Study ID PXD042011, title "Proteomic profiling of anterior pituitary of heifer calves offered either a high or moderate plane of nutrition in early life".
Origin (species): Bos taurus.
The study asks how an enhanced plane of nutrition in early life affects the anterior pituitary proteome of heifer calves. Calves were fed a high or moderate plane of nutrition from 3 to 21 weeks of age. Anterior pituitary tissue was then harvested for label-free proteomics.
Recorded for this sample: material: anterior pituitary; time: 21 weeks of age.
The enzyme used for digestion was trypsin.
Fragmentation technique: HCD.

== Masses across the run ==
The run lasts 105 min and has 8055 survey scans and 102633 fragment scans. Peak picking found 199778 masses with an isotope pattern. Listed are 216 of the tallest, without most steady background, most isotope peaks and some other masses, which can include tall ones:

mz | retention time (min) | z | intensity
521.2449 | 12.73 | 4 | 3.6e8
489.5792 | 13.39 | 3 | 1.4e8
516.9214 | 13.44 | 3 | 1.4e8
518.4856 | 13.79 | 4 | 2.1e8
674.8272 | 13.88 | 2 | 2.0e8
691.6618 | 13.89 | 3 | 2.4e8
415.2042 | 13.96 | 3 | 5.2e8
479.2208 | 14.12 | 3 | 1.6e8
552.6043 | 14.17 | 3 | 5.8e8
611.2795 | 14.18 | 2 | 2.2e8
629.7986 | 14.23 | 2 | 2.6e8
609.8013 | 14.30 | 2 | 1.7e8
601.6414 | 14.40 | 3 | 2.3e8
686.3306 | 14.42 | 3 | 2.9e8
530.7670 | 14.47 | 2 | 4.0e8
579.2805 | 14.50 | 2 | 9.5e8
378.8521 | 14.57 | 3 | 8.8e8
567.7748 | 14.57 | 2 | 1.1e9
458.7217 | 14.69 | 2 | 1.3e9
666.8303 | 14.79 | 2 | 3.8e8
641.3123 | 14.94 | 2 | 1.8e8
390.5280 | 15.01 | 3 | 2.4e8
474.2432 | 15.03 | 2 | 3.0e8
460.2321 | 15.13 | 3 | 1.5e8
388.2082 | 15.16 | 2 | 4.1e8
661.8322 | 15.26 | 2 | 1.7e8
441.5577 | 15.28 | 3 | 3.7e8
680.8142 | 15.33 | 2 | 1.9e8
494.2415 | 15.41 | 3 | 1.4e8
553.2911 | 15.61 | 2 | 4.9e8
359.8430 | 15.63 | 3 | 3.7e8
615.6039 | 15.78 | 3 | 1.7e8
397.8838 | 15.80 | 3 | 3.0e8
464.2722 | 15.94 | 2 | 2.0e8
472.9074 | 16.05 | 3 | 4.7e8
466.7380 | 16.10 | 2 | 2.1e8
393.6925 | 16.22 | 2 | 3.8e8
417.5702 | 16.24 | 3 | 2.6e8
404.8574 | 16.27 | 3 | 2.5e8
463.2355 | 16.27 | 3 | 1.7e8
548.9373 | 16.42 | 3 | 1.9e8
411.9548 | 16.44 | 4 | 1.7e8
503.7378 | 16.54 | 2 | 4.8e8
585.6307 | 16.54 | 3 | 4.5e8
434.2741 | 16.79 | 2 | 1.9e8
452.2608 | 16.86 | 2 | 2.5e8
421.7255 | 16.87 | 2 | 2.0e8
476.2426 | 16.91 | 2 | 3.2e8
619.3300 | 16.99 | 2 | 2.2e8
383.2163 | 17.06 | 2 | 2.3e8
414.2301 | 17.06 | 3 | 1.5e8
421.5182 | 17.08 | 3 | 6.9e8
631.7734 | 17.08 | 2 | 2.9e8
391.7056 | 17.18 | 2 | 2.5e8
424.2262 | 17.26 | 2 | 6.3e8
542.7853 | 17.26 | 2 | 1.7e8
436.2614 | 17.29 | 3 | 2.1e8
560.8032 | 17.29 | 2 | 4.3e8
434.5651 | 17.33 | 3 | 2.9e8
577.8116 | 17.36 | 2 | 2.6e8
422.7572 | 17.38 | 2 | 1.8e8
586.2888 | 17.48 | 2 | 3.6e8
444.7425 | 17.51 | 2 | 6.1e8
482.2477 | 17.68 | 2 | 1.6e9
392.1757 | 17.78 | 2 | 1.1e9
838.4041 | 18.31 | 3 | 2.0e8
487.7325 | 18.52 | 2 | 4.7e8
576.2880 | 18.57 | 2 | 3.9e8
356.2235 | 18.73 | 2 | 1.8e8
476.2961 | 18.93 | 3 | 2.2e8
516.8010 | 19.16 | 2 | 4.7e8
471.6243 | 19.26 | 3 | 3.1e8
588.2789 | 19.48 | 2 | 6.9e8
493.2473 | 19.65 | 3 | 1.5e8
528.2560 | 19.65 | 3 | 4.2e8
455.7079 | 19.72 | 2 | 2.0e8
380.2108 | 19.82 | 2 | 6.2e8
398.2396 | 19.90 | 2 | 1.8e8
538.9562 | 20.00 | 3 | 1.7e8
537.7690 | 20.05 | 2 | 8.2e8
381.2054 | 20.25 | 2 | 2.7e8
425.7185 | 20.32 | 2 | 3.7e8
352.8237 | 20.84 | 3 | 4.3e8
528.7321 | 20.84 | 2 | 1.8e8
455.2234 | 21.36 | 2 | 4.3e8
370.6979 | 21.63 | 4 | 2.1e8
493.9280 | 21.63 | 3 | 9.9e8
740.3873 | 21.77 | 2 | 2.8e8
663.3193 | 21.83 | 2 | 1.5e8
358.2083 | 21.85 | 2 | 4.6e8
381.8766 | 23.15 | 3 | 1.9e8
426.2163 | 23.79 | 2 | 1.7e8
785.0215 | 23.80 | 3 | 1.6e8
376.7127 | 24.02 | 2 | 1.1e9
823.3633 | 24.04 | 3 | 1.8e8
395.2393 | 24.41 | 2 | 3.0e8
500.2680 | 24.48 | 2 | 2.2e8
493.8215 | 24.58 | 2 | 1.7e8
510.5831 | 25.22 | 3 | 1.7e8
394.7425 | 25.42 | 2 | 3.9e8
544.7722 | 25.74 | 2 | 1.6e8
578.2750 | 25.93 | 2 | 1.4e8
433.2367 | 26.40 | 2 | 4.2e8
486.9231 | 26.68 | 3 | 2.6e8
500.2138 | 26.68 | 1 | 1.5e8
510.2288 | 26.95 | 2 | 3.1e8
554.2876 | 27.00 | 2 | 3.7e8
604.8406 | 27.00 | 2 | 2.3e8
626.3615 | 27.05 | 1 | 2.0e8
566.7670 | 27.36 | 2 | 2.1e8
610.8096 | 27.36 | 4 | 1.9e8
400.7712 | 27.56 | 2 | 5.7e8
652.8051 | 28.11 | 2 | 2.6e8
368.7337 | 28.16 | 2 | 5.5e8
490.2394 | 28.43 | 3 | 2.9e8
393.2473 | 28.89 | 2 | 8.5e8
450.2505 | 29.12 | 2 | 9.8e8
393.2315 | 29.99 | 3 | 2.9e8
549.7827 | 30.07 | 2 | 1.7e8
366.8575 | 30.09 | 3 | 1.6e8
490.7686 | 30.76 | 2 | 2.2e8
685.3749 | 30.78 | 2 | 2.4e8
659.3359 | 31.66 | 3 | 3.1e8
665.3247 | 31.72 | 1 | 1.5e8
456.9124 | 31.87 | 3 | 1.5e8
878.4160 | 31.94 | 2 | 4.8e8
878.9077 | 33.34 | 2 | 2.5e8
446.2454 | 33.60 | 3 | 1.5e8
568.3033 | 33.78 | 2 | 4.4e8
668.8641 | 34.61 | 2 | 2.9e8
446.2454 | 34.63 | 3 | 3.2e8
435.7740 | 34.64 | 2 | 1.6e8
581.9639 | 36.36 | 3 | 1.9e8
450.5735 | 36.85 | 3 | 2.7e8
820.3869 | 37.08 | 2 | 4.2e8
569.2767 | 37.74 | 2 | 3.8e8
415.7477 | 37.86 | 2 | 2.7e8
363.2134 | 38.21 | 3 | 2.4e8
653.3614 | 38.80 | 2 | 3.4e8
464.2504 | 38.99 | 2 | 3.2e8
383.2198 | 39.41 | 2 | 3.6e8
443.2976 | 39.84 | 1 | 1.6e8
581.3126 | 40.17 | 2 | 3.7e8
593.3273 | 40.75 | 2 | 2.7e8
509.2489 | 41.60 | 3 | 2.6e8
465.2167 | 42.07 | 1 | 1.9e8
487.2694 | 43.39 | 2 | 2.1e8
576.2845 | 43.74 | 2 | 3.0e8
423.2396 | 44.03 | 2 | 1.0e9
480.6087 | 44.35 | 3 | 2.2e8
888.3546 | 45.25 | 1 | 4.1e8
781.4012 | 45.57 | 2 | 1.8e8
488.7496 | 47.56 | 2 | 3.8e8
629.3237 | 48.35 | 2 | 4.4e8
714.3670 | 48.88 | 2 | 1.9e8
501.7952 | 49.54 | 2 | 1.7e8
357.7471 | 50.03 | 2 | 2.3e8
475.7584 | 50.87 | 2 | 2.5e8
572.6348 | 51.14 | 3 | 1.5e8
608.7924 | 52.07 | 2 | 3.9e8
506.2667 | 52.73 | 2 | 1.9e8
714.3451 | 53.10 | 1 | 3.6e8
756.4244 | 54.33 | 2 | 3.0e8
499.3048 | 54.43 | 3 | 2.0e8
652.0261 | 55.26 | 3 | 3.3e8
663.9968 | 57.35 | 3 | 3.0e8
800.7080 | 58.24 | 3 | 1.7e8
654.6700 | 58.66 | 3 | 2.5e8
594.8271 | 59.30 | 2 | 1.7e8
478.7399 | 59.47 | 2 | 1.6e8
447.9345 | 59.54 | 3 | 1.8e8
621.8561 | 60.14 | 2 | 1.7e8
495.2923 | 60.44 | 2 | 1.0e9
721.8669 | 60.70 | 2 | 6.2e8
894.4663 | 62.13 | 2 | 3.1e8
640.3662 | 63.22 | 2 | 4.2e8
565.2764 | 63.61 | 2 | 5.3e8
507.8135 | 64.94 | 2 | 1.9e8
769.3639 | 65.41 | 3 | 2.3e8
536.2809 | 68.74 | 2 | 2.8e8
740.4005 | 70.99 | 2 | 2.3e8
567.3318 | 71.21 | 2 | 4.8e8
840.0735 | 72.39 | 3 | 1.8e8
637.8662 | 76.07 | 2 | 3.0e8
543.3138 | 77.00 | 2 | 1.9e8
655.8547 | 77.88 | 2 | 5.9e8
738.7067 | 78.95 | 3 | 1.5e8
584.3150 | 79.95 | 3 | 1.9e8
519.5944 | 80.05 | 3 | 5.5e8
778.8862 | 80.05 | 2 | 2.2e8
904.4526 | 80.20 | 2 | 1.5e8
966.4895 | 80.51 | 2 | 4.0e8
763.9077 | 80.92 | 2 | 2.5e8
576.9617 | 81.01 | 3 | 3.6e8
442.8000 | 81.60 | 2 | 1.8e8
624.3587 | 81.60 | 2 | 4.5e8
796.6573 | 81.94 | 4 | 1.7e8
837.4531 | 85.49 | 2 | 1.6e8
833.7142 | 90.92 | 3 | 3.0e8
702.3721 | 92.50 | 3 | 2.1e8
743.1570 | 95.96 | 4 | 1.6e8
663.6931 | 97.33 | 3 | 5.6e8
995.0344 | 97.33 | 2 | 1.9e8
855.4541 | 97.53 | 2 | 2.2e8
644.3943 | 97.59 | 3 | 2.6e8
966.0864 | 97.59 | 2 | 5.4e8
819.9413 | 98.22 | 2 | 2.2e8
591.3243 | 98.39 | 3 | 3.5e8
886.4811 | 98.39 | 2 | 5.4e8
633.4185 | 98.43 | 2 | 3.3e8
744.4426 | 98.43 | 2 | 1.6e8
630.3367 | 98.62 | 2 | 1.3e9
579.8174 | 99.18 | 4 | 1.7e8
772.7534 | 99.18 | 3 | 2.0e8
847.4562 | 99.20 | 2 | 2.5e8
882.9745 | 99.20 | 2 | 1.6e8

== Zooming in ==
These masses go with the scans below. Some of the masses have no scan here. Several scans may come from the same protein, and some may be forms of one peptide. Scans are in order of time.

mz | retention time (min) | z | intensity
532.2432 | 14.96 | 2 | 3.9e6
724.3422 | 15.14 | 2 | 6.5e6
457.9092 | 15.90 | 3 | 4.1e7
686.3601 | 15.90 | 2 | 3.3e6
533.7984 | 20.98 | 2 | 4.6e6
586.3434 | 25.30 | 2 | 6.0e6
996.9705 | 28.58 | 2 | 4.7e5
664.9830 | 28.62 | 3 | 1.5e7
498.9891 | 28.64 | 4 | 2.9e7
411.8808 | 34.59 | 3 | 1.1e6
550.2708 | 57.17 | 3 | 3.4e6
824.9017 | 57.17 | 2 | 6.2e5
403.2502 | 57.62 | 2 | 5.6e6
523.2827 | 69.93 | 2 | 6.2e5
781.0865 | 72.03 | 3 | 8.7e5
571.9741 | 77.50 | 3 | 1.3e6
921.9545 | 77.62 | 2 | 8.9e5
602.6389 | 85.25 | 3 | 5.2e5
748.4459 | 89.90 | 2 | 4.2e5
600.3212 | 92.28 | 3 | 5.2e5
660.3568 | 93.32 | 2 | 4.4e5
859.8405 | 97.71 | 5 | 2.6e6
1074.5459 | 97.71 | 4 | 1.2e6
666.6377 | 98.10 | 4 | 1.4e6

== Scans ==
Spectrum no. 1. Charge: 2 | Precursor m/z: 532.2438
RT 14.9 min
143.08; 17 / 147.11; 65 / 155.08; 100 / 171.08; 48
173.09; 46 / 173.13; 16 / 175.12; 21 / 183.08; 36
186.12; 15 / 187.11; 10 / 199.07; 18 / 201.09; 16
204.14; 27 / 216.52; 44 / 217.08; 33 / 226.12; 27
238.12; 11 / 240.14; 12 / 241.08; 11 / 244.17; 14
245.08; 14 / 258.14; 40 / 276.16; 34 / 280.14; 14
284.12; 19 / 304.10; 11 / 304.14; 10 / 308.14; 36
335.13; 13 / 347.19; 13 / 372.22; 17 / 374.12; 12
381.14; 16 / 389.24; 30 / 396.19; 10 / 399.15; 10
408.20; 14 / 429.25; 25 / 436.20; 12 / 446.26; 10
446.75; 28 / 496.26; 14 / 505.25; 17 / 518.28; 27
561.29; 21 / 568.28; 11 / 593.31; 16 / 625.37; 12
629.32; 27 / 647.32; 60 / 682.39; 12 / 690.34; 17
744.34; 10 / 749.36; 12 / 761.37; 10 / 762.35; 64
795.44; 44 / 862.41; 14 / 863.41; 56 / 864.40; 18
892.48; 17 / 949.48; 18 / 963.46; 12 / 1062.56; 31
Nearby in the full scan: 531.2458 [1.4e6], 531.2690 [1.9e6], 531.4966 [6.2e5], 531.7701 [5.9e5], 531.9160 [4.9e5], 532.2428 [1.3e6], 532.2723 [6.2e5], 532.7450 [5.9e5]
Peak identities:
  147.11 y1
  276.16 y2
  389.24 y3
  518.28 y4
  647.32 y5
  762.35 y6
  863.41 y7
  201.09 b2
  258.14 y2-H2O
  629.32 y5-H2O
  744.34 y6-H2O
  183.08 b2-H2O
  284.12 b3-H2O
  399.15 b4-H2O
  173.09 a2
  374.12 internal-DEE
Best match: EATDEELEK
Estimated confidence: 0.99
From: Cullin-4B (CUL4B, A0AAA9T9F6)

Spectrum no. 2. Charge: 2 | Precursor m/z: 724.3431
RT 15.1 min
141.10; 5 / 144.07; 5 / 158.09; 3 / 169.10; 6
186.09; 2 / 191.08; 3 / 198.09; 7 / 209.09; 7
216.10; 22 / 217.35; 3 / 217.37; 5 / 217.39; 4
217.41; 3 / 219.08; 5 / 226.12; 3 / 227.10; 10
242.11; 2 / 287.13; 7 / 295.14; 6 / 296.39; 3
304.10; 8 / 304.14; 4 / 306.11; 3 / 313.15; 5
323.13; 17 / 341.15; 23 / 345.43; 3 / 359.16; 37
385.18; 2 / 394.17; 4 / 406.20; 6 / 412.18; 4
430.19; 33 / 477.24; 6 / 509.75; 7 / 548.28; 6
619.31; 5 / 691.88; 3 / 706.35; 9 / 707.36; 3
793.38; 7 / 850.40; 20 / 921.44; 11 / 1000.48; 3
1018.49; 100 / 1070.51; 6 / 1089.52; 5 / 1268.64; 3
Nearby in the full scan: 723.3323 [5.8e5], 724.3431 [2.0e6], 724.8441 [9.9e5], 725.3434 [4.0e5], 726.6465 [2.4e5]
Peak identities:
  406.20 y4
  477.24 y5
  548.28 y6
  706.35 y8
  793.38 y9
  850.40 y10
  921.44 y11
  1018.49 y12
  509.75 y12 2+
  1089.52 y13
  144.07 b1
  359.16 b3
  430.19 b4
  158.09 y1-NH3
  1000.48 y12-H2O
  227.10 b2-H2O
  341.15 b3-H2O
  412.18 b4-H2O
  141.10 internal-AP-CO
  169.10 internal-AP
  186.09 internal-NA
  198.09 internal-TN-H2O
  216.10 internal-TN
  226.12 internal-PAG
  287.13 internal-TNA
  313.15 internal-PAGS
Best match: (+42.01)-TTNAPAGSSAAAGSSR
Estimated confidence: 0.99
From: Vesicle-associated membrane protein 3 (VAMP3, Q2KJD2)

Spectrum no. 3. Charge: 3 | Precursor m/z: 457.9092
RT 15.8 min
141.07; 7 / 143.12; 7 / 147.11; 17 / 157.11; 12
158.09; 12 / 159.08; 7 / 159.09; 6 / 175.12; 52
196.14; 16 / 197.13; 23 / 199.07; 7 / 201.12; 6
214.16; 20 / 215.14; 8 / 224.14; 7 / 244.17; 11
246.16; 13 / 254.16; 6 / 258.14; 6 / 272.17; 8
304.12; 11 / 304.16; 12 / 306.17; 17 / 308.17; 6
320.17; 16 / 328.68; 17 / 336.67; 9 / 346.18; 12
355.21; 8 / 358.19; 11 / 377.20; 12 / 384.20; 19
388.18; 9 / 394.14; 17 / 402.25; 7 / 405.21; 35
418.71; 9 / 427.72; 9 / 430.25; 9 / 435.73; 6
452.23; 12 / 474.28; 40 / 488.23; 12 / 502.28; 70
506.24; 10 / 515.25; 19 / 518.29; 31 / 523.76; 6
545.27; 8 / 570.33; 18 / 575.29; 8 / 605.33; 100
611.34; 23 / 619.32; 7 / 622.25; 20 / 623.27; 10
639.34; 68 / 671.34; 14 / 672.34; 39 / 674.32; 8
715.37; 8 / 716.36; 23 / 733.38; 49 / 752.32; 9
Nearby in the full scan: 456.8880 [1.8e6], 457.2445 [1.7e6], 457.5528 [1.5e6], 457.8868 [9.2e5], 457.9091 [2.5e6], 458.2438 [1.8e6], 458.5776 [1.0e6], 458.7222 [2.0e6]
Peak identities:
  175.12 y1
  304.16 y2
  405.21 y3
  518.29 y4
  605.33 y5
  733.38 y6
  435.73 y7 2+
  254.16 b2
  355.21 b3
  502.28 b4
  639.34 b5
  320.17 b5 2+
  384.20 b6 2+
  427.72 b7 2+
  157.11 y1-H2O
  158.09 y1-NH3
  388.18 y3-NH3
  715.37 y6-H2O
  716.36 y6-NH3
  358.19 y6-H2O 2+
  418.71 b7-H2O 2+
  474.28 a4
  611.34 a5
  452.23 prec-NH3 3+
  197.13 internal-LT-H2O
  201.12 internal-SL
  215.14 internal-LT
Best match: RPTFHQSLTER
Estimated confidence: 0.99
From: Neuroendocrine secretory protein 55 (GNAS, O18979)

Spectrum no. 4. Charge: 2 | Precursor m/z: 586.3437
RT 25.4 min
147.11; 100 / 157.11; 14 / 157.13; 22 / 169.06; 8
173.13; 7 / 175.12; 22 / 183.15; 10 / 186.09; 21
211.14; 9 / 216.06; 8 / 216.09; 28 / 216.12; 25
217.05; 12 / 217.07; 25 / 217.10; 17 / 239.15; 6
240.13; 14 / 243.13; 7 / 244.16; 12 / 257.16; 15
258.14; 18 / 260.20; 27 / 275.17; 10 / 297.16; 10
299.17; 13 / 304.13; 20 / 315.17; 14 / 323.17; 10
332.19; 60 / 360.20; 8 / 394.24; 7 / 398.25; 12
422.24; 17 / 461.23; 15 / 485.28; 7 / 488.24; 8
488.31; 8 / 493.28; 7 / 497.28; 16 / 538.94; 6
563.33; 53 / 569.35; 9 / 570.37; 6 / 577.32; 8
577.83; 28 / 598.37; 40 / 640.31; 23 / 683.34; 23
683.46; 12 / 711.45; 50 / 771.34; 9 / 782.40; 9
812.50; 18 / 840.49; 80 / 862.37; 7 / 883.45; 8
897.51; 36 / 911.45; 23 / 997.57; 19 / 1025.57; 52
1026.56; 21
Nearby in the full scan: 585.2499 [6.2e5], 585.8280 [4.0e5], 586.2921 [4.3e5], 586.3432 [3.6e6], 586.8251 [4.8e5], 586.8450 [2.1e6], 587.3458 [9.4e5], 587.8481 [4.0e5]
Peak identities:
  147.11 y1
  275.17 y2
  332.19 y3
  461.23 y4
  398.25 b3
  485.28 b4
  598.37 b5
  711.45 b6
  840.49 b7
  897.51 b8
  1025.57 b9
  257.16 y2-H2O
  258.14 y2-NH3
  315.17 y3-NH3
  997.57 y9-H2O
  683.46 a6
  812.50 a7
  577.83 prec-NH3 2+
  186.09 internal-GQ
  243.13 internal-LE
Best match: RIQSLLEGQK
Estimated confidence: 0.99
From: Aldehyde dehydrogenase (ALDH3A2, A0A3Q1LV44)

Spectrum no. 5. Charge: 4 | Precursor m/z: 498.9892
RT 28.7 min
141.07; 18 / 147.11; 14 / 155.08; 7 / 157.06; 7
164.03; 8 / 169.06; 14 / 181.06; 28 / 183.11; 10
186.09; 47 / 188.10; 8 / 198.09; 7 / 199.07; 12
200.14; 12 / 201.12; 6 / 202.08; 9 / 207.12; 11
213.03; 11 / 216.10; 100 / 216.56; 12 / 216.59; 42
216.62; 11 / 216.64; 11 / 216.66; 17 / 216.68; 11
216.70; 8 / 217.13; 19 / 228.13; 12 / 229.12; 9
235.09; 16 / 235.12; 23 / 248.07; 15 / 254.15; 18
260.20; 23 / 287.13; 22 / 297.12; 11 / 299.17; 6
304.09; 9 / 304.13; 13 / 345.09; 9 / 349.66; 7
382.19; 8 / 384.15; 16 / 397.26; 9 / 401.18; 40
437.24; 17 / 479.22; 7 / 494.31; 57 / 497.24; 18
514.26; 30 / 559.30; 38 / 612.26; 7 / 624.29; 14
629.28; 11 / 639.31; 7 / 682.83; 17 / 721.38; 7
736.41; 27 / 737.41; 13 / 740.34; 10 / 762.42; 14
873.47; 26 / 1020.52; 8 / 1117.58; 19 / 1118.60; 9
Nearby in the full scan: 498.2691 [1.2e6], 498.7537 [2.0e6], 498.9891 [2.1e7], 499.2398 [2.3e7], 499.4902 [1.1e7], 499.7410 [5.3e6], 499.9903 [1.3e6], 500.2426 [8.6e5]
Peak identities:
  147.11 y1
  260.20 y2
  397.26 y3
  494.31 y4
  736.41 y6
  873.47 y7
  437.24 y7 2+
  1117.58 y9
  559.30 y9 2+
  639.31 y10 2+
  682.83 y11 2+
  740.34 y12 2+
  216.10 b2
  287.13 b3
  401.18 b4
  514.26 b5
  629.28 b6
  198.09 b2-H2O
  199.07 b2-NH3
  384.15 b4-NH3
  497.24 b5-NH3
  612.26 b6-NH3
  188.10 a2
  186.09 internal-AN
  200.14 internal-NL-CO
  201.12 internal-LD-CO
  207.12 internal-PH-CO
  228.13 internal-NL
  229.12 internal-LD
  235.12 internal-PH
  248.07 internal-SC(+57.02)
  382.19 internal-PFH
  624.29 internal-PFHNQ
Best match: SQANLDSC(+57.02)PFHNQPHLK
Estimated confidence: 0.99
From: Cystatin-C (CST3, P01035)

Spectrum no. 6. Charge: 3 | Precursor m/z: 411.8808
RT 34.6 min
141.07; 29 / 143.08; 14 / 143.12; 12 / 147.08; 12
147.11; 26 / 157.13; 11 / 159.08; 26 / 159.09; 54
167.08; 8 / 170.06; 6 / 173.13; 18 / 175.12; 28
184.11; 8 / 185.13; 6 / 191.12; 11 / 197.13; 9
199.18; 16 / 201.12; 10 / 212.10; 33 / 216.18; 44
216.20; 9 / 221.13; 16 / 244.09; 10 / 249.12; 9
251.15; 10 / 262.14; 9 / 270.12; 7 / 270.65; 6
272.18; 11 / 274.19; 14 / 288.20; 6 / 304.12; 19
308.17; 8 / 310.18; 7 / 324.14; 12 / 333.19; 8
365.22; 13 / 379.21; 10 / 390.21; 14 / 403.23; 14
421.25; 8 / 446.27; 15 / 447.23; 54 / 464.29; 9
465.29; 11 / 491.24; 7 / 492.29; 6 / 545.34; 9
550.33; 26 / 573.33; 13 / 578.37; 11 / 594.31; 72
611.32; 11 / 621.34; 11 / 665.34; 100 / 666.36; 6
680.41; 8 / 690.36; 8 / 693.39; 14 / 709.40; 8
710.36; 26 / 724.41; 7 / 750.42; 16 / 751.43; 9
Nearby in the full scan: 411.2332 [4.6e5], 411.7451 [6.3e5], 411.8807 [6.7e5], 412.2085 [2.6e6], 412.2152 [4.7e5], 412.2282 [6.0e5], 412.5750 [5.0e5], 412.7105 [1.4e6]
Peak identities:
  175.12 y1
  274.19 y2
  403.23 y3
  270.65 y4 2+
  611.32 y5
  724.41 y6
  324.14 b2
  447.23 y7-NH3 2+
  159.09 imm. W
Best match: WHWLAHEVR
Estimated confidence: 0.99
From: 2'-5' oligoadenylate synthase (OAS1X, F1N009)

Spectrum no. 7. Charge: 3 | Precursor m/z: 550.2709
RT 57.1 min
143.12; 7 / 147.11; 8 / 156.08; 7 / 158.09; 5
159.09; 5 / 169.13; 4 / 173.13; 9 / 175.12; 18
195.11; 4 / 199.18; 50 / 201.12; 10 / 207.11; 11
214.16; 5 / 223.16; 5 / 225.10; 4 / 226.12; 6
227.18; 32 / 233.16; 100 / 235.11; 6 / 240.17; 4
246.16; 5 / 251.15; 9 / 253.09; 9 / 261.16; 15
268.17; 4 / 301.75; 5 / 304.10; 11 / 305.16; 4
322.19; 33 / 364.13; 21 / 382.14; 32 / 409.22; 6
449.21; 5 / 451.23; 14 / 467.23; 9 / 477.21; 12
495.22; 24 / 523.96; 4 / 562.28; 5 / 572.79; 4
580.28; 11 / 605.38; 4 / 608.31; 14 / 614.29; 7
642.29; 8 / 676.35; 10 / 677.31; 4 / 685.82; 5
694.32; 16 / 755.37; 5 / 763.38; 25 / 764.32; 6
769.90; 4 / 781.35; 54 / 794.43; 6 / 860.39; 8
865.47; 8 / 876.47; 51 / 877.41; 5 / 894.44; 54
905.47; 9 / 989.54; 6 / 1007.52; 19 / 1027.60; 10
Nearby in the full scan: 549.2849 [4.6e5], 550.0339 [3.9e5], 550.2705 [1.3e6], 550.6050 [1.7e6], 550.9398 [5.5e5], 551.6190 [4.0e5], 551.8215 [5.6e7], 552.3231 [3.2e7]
Peak identities:
  175.12 y1
  322.19 y2
  451.23 y3
  226.12 y3 2+
  694.32 y5
  781.35 y6
  894.44 y7
  1007.52 y8
  572.79 y9 2+
  261.16 b2
  642.29 b5
  755.37 b6
  158.09 y1-NH3
  305.16 y2-NH3
  764.32 y6-NH3
  877.41 y7-NH3
  685.82 y11-H2O 2+
  233.16 a2
  614.29 a5
  173.13 internal-LS-CO
  199.18 internal-LL-CO
  201.12 internal-LS
  223.16 internal-HL-CO
  225.10 internal-DH-CO
  227.18 internal-LL
  251.15 internal-HL
  253.09 internal-DH
  364.13 internal-EDH-H2O
  382.14 internal-EDH
  495.22 internal-IEDH
Best match: FIEDHLLSNEEFR
Estimated confidence: 0.99
From: 2'-5' oligoadenylate synthase (OAS1X, F1N009)

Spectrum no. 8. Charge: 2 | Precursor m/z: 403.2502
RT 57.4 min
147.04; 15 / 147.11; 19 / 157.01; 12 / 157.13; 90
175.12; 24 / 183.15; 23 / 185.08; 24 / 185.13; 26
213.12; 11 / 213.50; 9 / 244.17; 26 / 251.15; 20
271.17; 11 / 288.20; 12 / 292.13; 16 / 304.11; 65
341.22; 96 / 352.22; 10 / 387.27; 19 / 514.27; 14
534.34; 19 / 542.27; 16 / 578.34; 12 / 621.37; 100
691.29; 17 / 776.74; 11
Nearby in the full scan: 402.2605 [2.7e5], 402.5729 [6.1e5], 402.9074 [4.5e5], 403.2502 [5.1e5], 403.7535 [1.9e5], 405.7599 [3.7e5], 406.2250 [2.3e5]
Peak identities:
  175.12 y1
  288.20 y2
  387.27 y3
  534.34 y4
  621.37 y5
  185.13 b2
  271.17 y2-NH3
  157.13 a2
  244.17 a3
Best match: ALSFVLR
Estimated confidence: 0.99
From: 2'-5' oligoadenylate synthase (OAS1X, F1N009)

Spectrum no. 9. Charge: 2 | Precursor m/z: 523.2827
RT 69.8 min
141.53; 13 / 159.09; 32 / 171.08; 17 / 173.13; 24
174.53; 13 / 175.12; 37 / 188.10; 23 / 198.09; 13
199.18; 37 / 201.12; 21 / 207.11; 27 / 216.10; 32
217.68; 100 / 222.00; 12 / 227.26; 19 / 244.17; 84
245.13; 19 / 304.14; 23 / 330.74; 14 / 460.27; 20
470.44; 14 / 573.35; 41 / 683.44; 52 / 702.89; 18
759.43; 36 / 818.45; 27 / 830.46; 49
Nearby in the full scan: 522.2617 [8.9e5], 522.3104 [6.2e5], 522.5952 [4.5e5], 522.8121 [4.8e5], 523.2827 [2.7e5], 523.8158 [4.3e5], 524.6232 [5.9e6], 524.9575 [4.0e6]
Peak identities:
  175.12 y1
  460.27 y3
  573.35 y4
  759.43 y5
  830.46 y6
  216.10 b2
  198.09 b2-H2O
  188.10 a2
  159.09 imm. W
Best match: NTAWLWVR
Estimated confidence: 0.99
From: Focadhesin (FOCAD, A0A3Q1MN26)

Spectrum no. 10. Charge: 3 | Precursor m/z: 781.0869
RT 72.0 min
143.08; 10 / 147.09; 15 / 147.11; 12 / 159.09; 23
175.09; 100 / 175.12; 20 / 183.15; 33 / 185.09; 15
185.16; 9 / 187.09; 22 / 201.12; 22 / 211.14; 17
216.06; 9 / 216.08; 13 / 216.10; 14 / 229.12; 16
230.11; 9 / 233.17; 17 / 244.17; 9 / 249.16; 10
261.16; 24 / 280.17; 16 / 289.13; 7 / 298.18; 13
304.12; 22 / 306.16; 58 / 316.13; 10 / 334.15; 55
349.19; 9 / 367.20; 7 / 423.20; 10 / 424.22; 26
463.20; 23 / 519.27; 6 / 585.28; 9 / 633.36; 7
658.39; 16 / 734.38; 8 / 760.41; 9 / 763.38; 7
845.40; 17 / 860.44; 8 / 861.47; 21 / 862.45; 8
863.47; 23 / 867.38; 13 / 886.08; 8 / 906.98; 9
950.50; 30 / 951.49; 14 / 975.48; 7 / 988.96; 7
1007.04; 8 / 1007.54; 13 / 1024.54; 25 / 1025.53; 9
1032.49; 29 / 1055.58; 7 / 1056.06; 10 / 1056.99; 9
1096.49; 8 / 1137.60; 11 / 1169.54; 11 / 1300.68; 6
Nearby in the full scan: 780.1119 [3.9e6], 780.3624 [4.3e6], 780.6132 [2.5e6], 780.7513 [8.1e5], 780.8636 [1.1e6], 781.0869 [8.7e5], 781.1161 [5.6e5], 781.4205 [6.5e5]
Peak identities:
  147.11 y1
  349.19 y3
  734.38 y7
  862.45 y8
  863.47 y16 2+
  906.98 y17 2+
  950.50 y18 2+
  1007.04 y19 2+
  1055.58 y20 2+
  143.08 b2
  230.11 b3
  1007.54 y19 2+ M+1
Best match: AASPLSSPELRPSALQGLSQAMK picked at isotope +2
Estimated confidence: 0.90
From: Focadhesin (FOCAD, A0A3Q1MN26)

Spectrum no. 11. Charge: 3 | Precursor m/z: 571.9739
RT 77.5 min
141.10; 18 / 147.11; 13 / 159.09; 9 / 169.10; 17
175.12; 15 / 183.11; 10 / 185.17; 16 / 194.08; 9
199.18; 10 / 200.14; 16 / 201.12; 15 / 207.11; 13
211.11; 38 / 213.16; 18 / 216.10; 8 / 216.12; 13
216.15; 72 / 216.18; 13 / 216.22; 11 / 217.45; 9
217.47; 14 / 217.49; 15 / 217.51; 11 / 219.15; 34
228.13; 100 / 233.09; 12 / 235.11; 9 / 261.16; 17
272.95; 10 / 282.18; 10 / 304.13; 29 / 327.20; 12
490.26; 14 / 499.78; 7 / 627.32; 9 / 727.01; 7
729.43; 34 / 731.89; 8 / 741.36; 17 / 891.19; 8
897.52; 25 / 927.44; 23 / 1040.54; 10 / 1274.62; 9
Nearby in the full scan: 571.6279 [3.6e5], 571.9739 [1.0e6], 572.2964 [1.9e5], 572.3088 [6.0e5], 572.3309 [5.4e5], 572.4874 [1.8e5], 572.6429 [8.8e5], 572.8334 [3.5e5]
Peak identities:
  147.11 y1
  261.16 y2
  490.26 y4
  627.32 y5
  741.36 y6
  927.44 y7
  1274.62 y10
  228.13 b2
  327.20 b3
  211.11 b2-NH3
  200.14 a2
  159.09 imm. W
Best match: VQVLSFLWNHTQNK
Estimated confidence: 0.99
From: Focadhesin (FOCAD, A0A3Q1MN26)

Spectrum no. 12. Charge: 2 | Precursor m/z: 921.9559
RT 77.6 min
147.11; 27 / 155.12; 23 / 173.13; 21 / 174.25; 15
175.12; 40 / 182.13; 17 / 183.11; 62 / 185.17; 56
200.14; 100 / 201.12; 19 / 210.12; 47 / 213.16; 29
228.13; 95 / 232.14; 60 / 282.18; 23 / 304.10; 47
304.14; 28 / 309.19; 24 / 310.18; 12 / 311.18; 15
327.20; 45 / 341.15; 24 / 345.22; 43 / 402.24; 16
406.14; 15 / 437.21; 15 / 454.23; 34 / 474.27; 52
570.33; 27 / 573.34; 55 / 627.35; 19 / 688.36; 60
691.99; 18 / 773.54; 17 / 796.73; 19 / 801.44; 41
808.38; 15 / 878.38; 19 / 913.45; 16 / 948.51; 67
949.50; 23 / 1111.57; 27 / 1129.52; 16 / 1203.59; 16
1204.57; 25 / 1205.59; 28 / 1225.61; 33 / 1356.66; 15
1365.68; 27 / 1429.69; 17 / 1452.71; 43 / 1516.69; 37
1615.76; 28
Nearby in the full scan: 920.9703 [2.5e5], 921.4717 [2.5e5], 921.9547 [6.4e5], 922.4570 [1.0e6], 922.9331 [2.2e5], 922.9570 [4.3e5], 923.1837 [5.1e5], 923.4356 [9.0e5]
Peak identities:
  175.12 y1
  232.14 y2
  345.22 y3
  474.27 y4
  573.34 y5
  688.36 y6
  801.44 y7
  948.51 y8
  1111.57 y9
  1225.61 y10
  1429.69 y12
  1516.69 y13
  1615.76 y14
  808.38 y14 2+
  228.13 b2
  327.20 b3
  1365.68 y12-CH4SO
  1452.71 y13-CH4SO
  210.12 b2-H2O
  309.19 b3-H2O
  310.18 b3-NH3
  454.23 b5-NH3
  878.38 b8-NH3
  200.14 a2
  913.45 prec-NH3 2+
  406.14 internal-SGM(+15.99)N
Best match: QVVSGM(+15.99)NYFLDVELGR
Estimated confidence: 0.99
From: Cystatin-C (CST3, P01035)

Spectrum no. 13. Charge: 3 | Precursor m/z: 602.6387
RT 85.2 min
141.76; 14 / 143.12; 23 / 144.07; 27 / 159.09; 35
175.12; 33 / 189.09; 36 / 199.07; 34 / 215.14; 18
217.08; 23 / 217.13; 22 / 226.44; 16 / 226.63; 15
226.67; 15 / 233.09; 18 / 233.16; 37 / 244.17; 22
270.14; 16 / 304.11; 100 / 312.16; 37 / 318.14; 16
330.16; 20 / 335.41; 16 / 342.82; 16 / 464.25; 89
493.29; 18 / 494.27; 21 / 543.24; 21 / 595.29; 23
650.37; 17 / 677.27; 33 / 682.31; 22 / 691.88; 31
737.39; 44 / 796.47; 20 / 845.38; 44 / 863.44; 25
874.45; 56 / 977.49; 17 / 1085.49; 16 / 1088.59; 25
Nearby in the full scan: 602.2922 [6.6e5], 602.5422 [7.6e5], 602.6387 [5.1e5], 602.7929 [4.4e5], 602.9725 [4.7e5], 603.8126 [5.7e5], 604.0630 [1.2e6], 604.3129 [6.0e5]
Peak identities:
  175.12 y1
  650.37 y5
  737.39 y6
  874.45 y7
  494.27 y8 2+
  1088.59 y9
  217.08 b2
  330.16 b3
  199.07 b2-H2O
  312.16 b3-H2O
  189.09 a2
  159.09 imm. W
Best match: DTLAWMTLHSLYQAR
Estimated confidence: 0.99
From: Focadhesin (FOCAD, A0A3Q1MN26)

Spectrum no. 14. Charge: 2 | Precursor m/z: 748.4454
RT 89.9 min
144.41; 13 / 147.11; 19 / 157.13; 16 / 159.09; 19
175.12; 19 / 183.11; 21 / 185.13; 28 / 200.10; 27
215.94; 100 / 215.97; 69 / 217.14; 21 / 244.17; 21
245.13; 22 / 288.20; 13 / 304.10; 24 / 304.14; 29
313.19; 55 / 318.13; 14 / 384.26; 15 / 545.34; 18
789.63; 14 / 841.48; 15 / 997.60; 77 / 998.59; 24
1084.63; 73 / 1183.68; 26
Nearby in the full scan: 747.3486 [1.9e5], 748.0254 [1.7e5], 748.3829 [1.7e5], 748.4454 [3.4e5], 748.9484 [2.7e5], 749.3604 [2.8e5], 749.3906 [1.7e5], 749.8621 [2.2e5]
Peak identities:
  175.12 y1
  545.34 y5
  997.60 y9
  1084.63 y10
  185.13 b2
  313.19 b3
  157.13 a2
Best match: LAQVSPELLLASVR
Estimated confidence: 0.90
From: Exportin-T (XPOT, E1B8Q8)

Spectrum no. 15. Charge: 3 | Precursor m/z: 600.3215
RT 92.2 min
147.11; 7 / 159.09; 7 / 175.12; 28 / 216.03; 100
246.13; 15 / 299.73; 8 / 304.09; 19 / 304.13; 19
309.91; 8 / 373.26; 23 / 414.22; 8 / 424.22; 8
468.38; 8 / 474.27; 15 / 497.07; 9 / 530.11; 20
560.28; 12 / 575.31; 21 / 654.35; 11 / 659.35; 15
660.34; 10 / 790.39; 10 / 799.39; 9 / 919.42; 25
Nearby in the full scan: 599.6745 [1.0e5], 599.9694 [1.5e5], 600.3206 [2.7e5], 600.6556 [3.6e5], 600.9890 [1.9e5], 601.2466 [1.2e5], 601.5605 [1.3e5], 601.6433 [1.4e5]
Peak identities:
  175.12 y1
  560.28 y4
  659.35 y5
  790.39 y6
  919.42 y7
  654.35 b6
  424.22 b4-NH3
Best match: QQLAVNLLEMVQQER
Estimated confidence: 0.90
From: Focadhesin (FOCAD, A0A3Q1MN26)

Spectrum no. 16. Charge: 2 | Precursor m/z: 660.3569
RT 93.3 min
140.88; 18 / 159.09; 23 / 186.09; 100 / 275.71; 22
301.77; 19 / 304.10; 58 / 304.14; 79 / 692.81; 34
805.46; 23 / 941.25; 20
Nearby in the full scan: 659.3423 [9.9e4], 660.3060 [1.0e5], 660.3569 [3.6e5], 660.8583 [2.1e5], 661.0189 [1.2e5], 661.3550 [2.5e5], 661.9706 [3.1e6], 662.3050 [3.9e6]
Peak identities:
  805.46 y7
  186.09 b2
Best match: ANVETIMLAVMK
Estimated confidence: 0.60
From: Exportin-T (XPOT, E1B8Q8), if the peptide is right

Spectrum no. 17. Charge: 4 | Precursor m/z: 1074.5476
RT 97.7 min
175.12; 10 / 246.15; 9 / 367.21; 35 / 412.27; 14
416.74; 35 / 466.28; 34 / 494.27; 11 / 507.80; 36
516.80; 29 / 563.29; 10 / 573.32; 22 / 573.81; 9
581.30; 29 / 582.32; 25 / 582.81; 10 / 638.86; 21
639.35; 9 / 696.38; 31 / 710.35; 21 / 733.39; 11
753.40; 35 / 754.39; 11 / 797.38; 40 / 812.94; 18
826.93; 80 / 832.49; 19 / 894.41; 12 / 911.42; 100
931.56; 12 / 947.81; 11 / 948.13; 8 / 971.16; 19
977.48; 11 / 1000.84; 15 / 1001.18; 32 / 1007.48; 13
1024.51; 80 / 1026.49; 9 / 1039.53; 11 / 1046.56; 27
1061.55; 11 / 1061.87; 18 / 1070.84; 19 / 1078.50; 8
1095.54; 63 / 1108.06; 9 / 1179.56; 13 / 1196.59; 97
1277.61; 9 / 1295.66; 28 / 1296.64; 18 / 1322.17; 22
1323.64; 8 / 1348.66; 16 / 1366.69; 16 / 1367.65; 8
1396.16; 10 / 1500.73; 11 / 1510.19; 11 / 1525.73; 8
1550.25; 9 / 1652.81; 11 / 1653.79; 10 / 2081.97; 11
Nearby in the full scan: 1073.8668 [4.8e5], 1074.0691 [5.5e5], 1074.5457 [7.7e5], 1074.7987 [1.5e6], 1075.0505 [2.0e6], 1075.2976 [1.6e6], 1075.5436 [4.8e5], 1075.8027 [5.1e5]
Peak identities:
  175.12 y1
  246.15 y2
  494.27 y4
  581.30 y5
  710.35 y6
  797.38 y7
  911.42 y8
  1024.51 y9
  1095.54 y10
  1196.59 y11
  1295.66 y12
  1366.69 y13
  1322.17 y25 2+
  412.27 b4
  367.21 b7 2+
  832.49 b8
  416.74 b8 2+
  931.56 b9
  466.28 b9 2+
  516.80 b10 2+
  582.32 b11 2+
  638.86 b12 2+
  696.38 b13 2+
  753.40 b14 2+
  826.93 b15 2+
  1039.53 b19 2+
  1000.84 b28 3+
  563.29 y5-H2O
  894.41 y8-NH3
  1007.48 y9-NH3
  1179.56 y11-NH3
  507.80 b10-H2O 2+
  573.32 b11-H2O 2+
  573.81 b11-NH3 2+
  1001.18 b28 3+ M+1
Best match: RAALPSHVVTMLDNFPTNLHPMSQLSAAVTALNSESTFAR
Estimated confidence: 0.99
From: Citrate synthase, mitochondrial (CS, Q29RK1)

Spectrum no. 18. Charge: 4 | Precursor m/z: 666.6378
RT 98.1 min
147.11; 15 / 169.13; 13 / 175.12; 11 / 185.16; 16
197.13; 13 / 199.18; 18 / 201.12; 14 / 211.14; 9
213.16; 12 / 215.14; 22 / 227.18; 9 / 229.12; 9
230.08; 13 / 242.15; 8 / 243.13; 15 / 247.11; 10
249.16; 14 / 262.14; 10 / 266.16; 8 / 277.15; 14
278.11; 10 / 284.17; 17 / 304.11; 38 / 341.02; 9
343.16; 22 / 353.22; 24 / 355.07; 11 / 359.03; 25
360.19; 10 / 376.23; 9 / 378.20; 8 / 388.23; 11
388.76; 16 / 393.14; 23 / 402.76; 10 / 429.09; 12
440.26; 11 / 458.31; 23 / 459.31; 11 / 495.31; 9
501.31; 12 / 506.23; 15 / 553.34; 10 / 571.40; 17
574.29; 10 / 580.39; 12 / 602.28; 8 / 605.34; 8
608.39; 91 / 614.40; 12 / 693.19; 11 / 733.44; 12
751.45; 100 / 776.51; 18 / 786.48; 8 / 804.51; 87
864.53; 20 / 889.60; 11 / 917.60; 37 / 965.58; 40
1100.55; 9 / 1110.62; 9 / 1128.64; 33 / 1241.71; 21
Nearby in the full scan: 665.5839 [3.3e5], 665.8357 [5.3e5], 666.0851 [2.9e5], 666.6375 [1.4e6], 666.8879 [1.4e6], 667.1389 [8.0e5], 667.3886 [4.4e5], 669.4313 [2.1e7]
Peak identities:
  147.11 y1
  284.17 y2
  440.26 y4
  553.34 y5
  751.45 y7
  376.23 y7 2+
  864.53 y8
  965.58 y9
  1128.64 y10
  1241.71 y11
  608.39 b6
  353.22 b7 2+
  804.51 b8
  402.76 b8 2+
  917.60 b9
  459.31 b9 2+
  266.16 y2-H2O
  733.44 y7-H2O
  1110.62 y10-H2O
  580.39 a6
  776.51 a8
  889.60 a9
  169.13 internal-PV-CO
  185.16 internal-VL-CO
  197.13 internal-PV
  199.18 internal-IL-CO
  201.12 internal-DI-CO
  211.14 internal-PL
  213.16 internal-VL
  215.14 internal-TL
  227.18 internal-IL
  229.12 internal-DI
  230.08 internal-ND
  249.16 internal-LY-CO
  277.15 internal-LY
  278.11 internal-YN
  343.16 internal-NDI
  360.19 internal-LYT-H2O
  378.20 internal-LYT
  393.14 internal-YND
  506.23 internal-LYND
  605.34 internal-PTLGVH
Best match: LGRPLAPVLYNDILYTLPTLGVHK
Estimated confidence: 0.99
From: Focadhesin (FOCAD, A0A3Q1MN26)

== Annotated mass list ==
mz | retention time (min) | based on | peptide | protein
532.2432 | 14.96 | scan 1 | EATDEELEK | CUL4B
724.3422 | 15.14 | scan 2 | (+42.01)-TTNAPAGSSAAAGSSR | VAMP3
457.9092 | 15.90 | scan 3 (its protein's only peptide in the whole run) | RPTFHQSLTER | GNAS (rests on one peptide)
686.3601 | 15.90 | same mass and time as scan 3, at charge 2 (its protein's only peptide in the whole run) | RPTFHQSLTER | GNAS (rests on one peptide)
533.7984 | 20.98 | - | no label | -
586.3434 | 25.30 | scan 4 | RIQSLLEGQK | ALDH3A2
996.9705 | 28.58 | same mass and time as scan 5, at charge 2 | SQANLDSC(+57.02)PFHNQPHLK | CST3
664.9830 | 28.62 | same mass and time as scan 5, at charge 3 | SQANLDSC(+57.02)PFHNQPHLK | CST3
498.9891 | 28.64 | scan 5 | SQANLDSC(+57.02)PFHNQPHLK | CST3
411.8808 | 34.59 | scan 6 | WHWLAHEVR | OAS1X
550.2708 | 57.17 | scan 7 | FIEDHLLSNEEFR | OAS1X
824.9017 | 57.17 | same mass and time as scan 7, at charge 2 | FIEDHLLSNEEFR | OAS1X
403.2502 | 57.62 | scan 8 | ALSFVLR | OAS1X
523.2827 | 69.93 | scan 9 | NTAWLWVR | FOCAD
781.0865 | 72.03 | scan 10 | AASPLSSPELRPSALQGLSQAMK picked at isotope +2 | FOCAD
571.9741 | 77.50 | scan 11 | VQVLSFLWNHTQNK | FOCAD
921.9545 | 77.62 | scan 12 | QVVSGM(+15.99)NYFLDVELGR | CST3
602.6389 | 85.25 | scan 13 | DTLAWMTLHSLYQAR | FOCAD
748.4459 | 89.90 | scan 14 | LAQVSPELLLASVR | XPOT
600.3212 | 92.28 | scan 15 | QQLAVNLLEMVQQER | FOCAD
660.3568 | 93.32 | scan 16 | ANVETIMLAVMK (uncertain) | XPOT, if the peptide is right
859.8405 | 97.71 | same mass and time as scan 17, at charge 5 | RAALPSHVVTMLDNFPTNLHPMSQLSAAVTALNSESTFAR | CS
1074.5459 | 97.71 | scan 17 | RAALPSHVVTMLDNFPTNLHPMSQLSAAVTALNSESTFAR | CS
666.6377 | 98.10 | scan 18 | LGRPLAPVLYNDILYTLPTLGVHK | FOCAD

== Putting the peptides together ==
- Scans 5 and 12: 2 peptides of Cystatin-C (CST3, P01035). These scans cover residues 84-99 and 105-121 of its 148 residues.
- Scans 6, 7 and 8: 3 peptides of 2'-5' oligoadenylate synthase (OAS1X, F1N009). These scans cover residues 15-27, 129-135 and 315-323 of its 383 residues.
- Scans 9, 10, 11, 13, 15 and 18: 6 peptides of Focadhesin (FOCAD, A0A3Q1MN26). These scans cover residues 434-448, 553-576, 745-758, 991-998, 1556-1578 and 1674-1688 of its 1861 residues.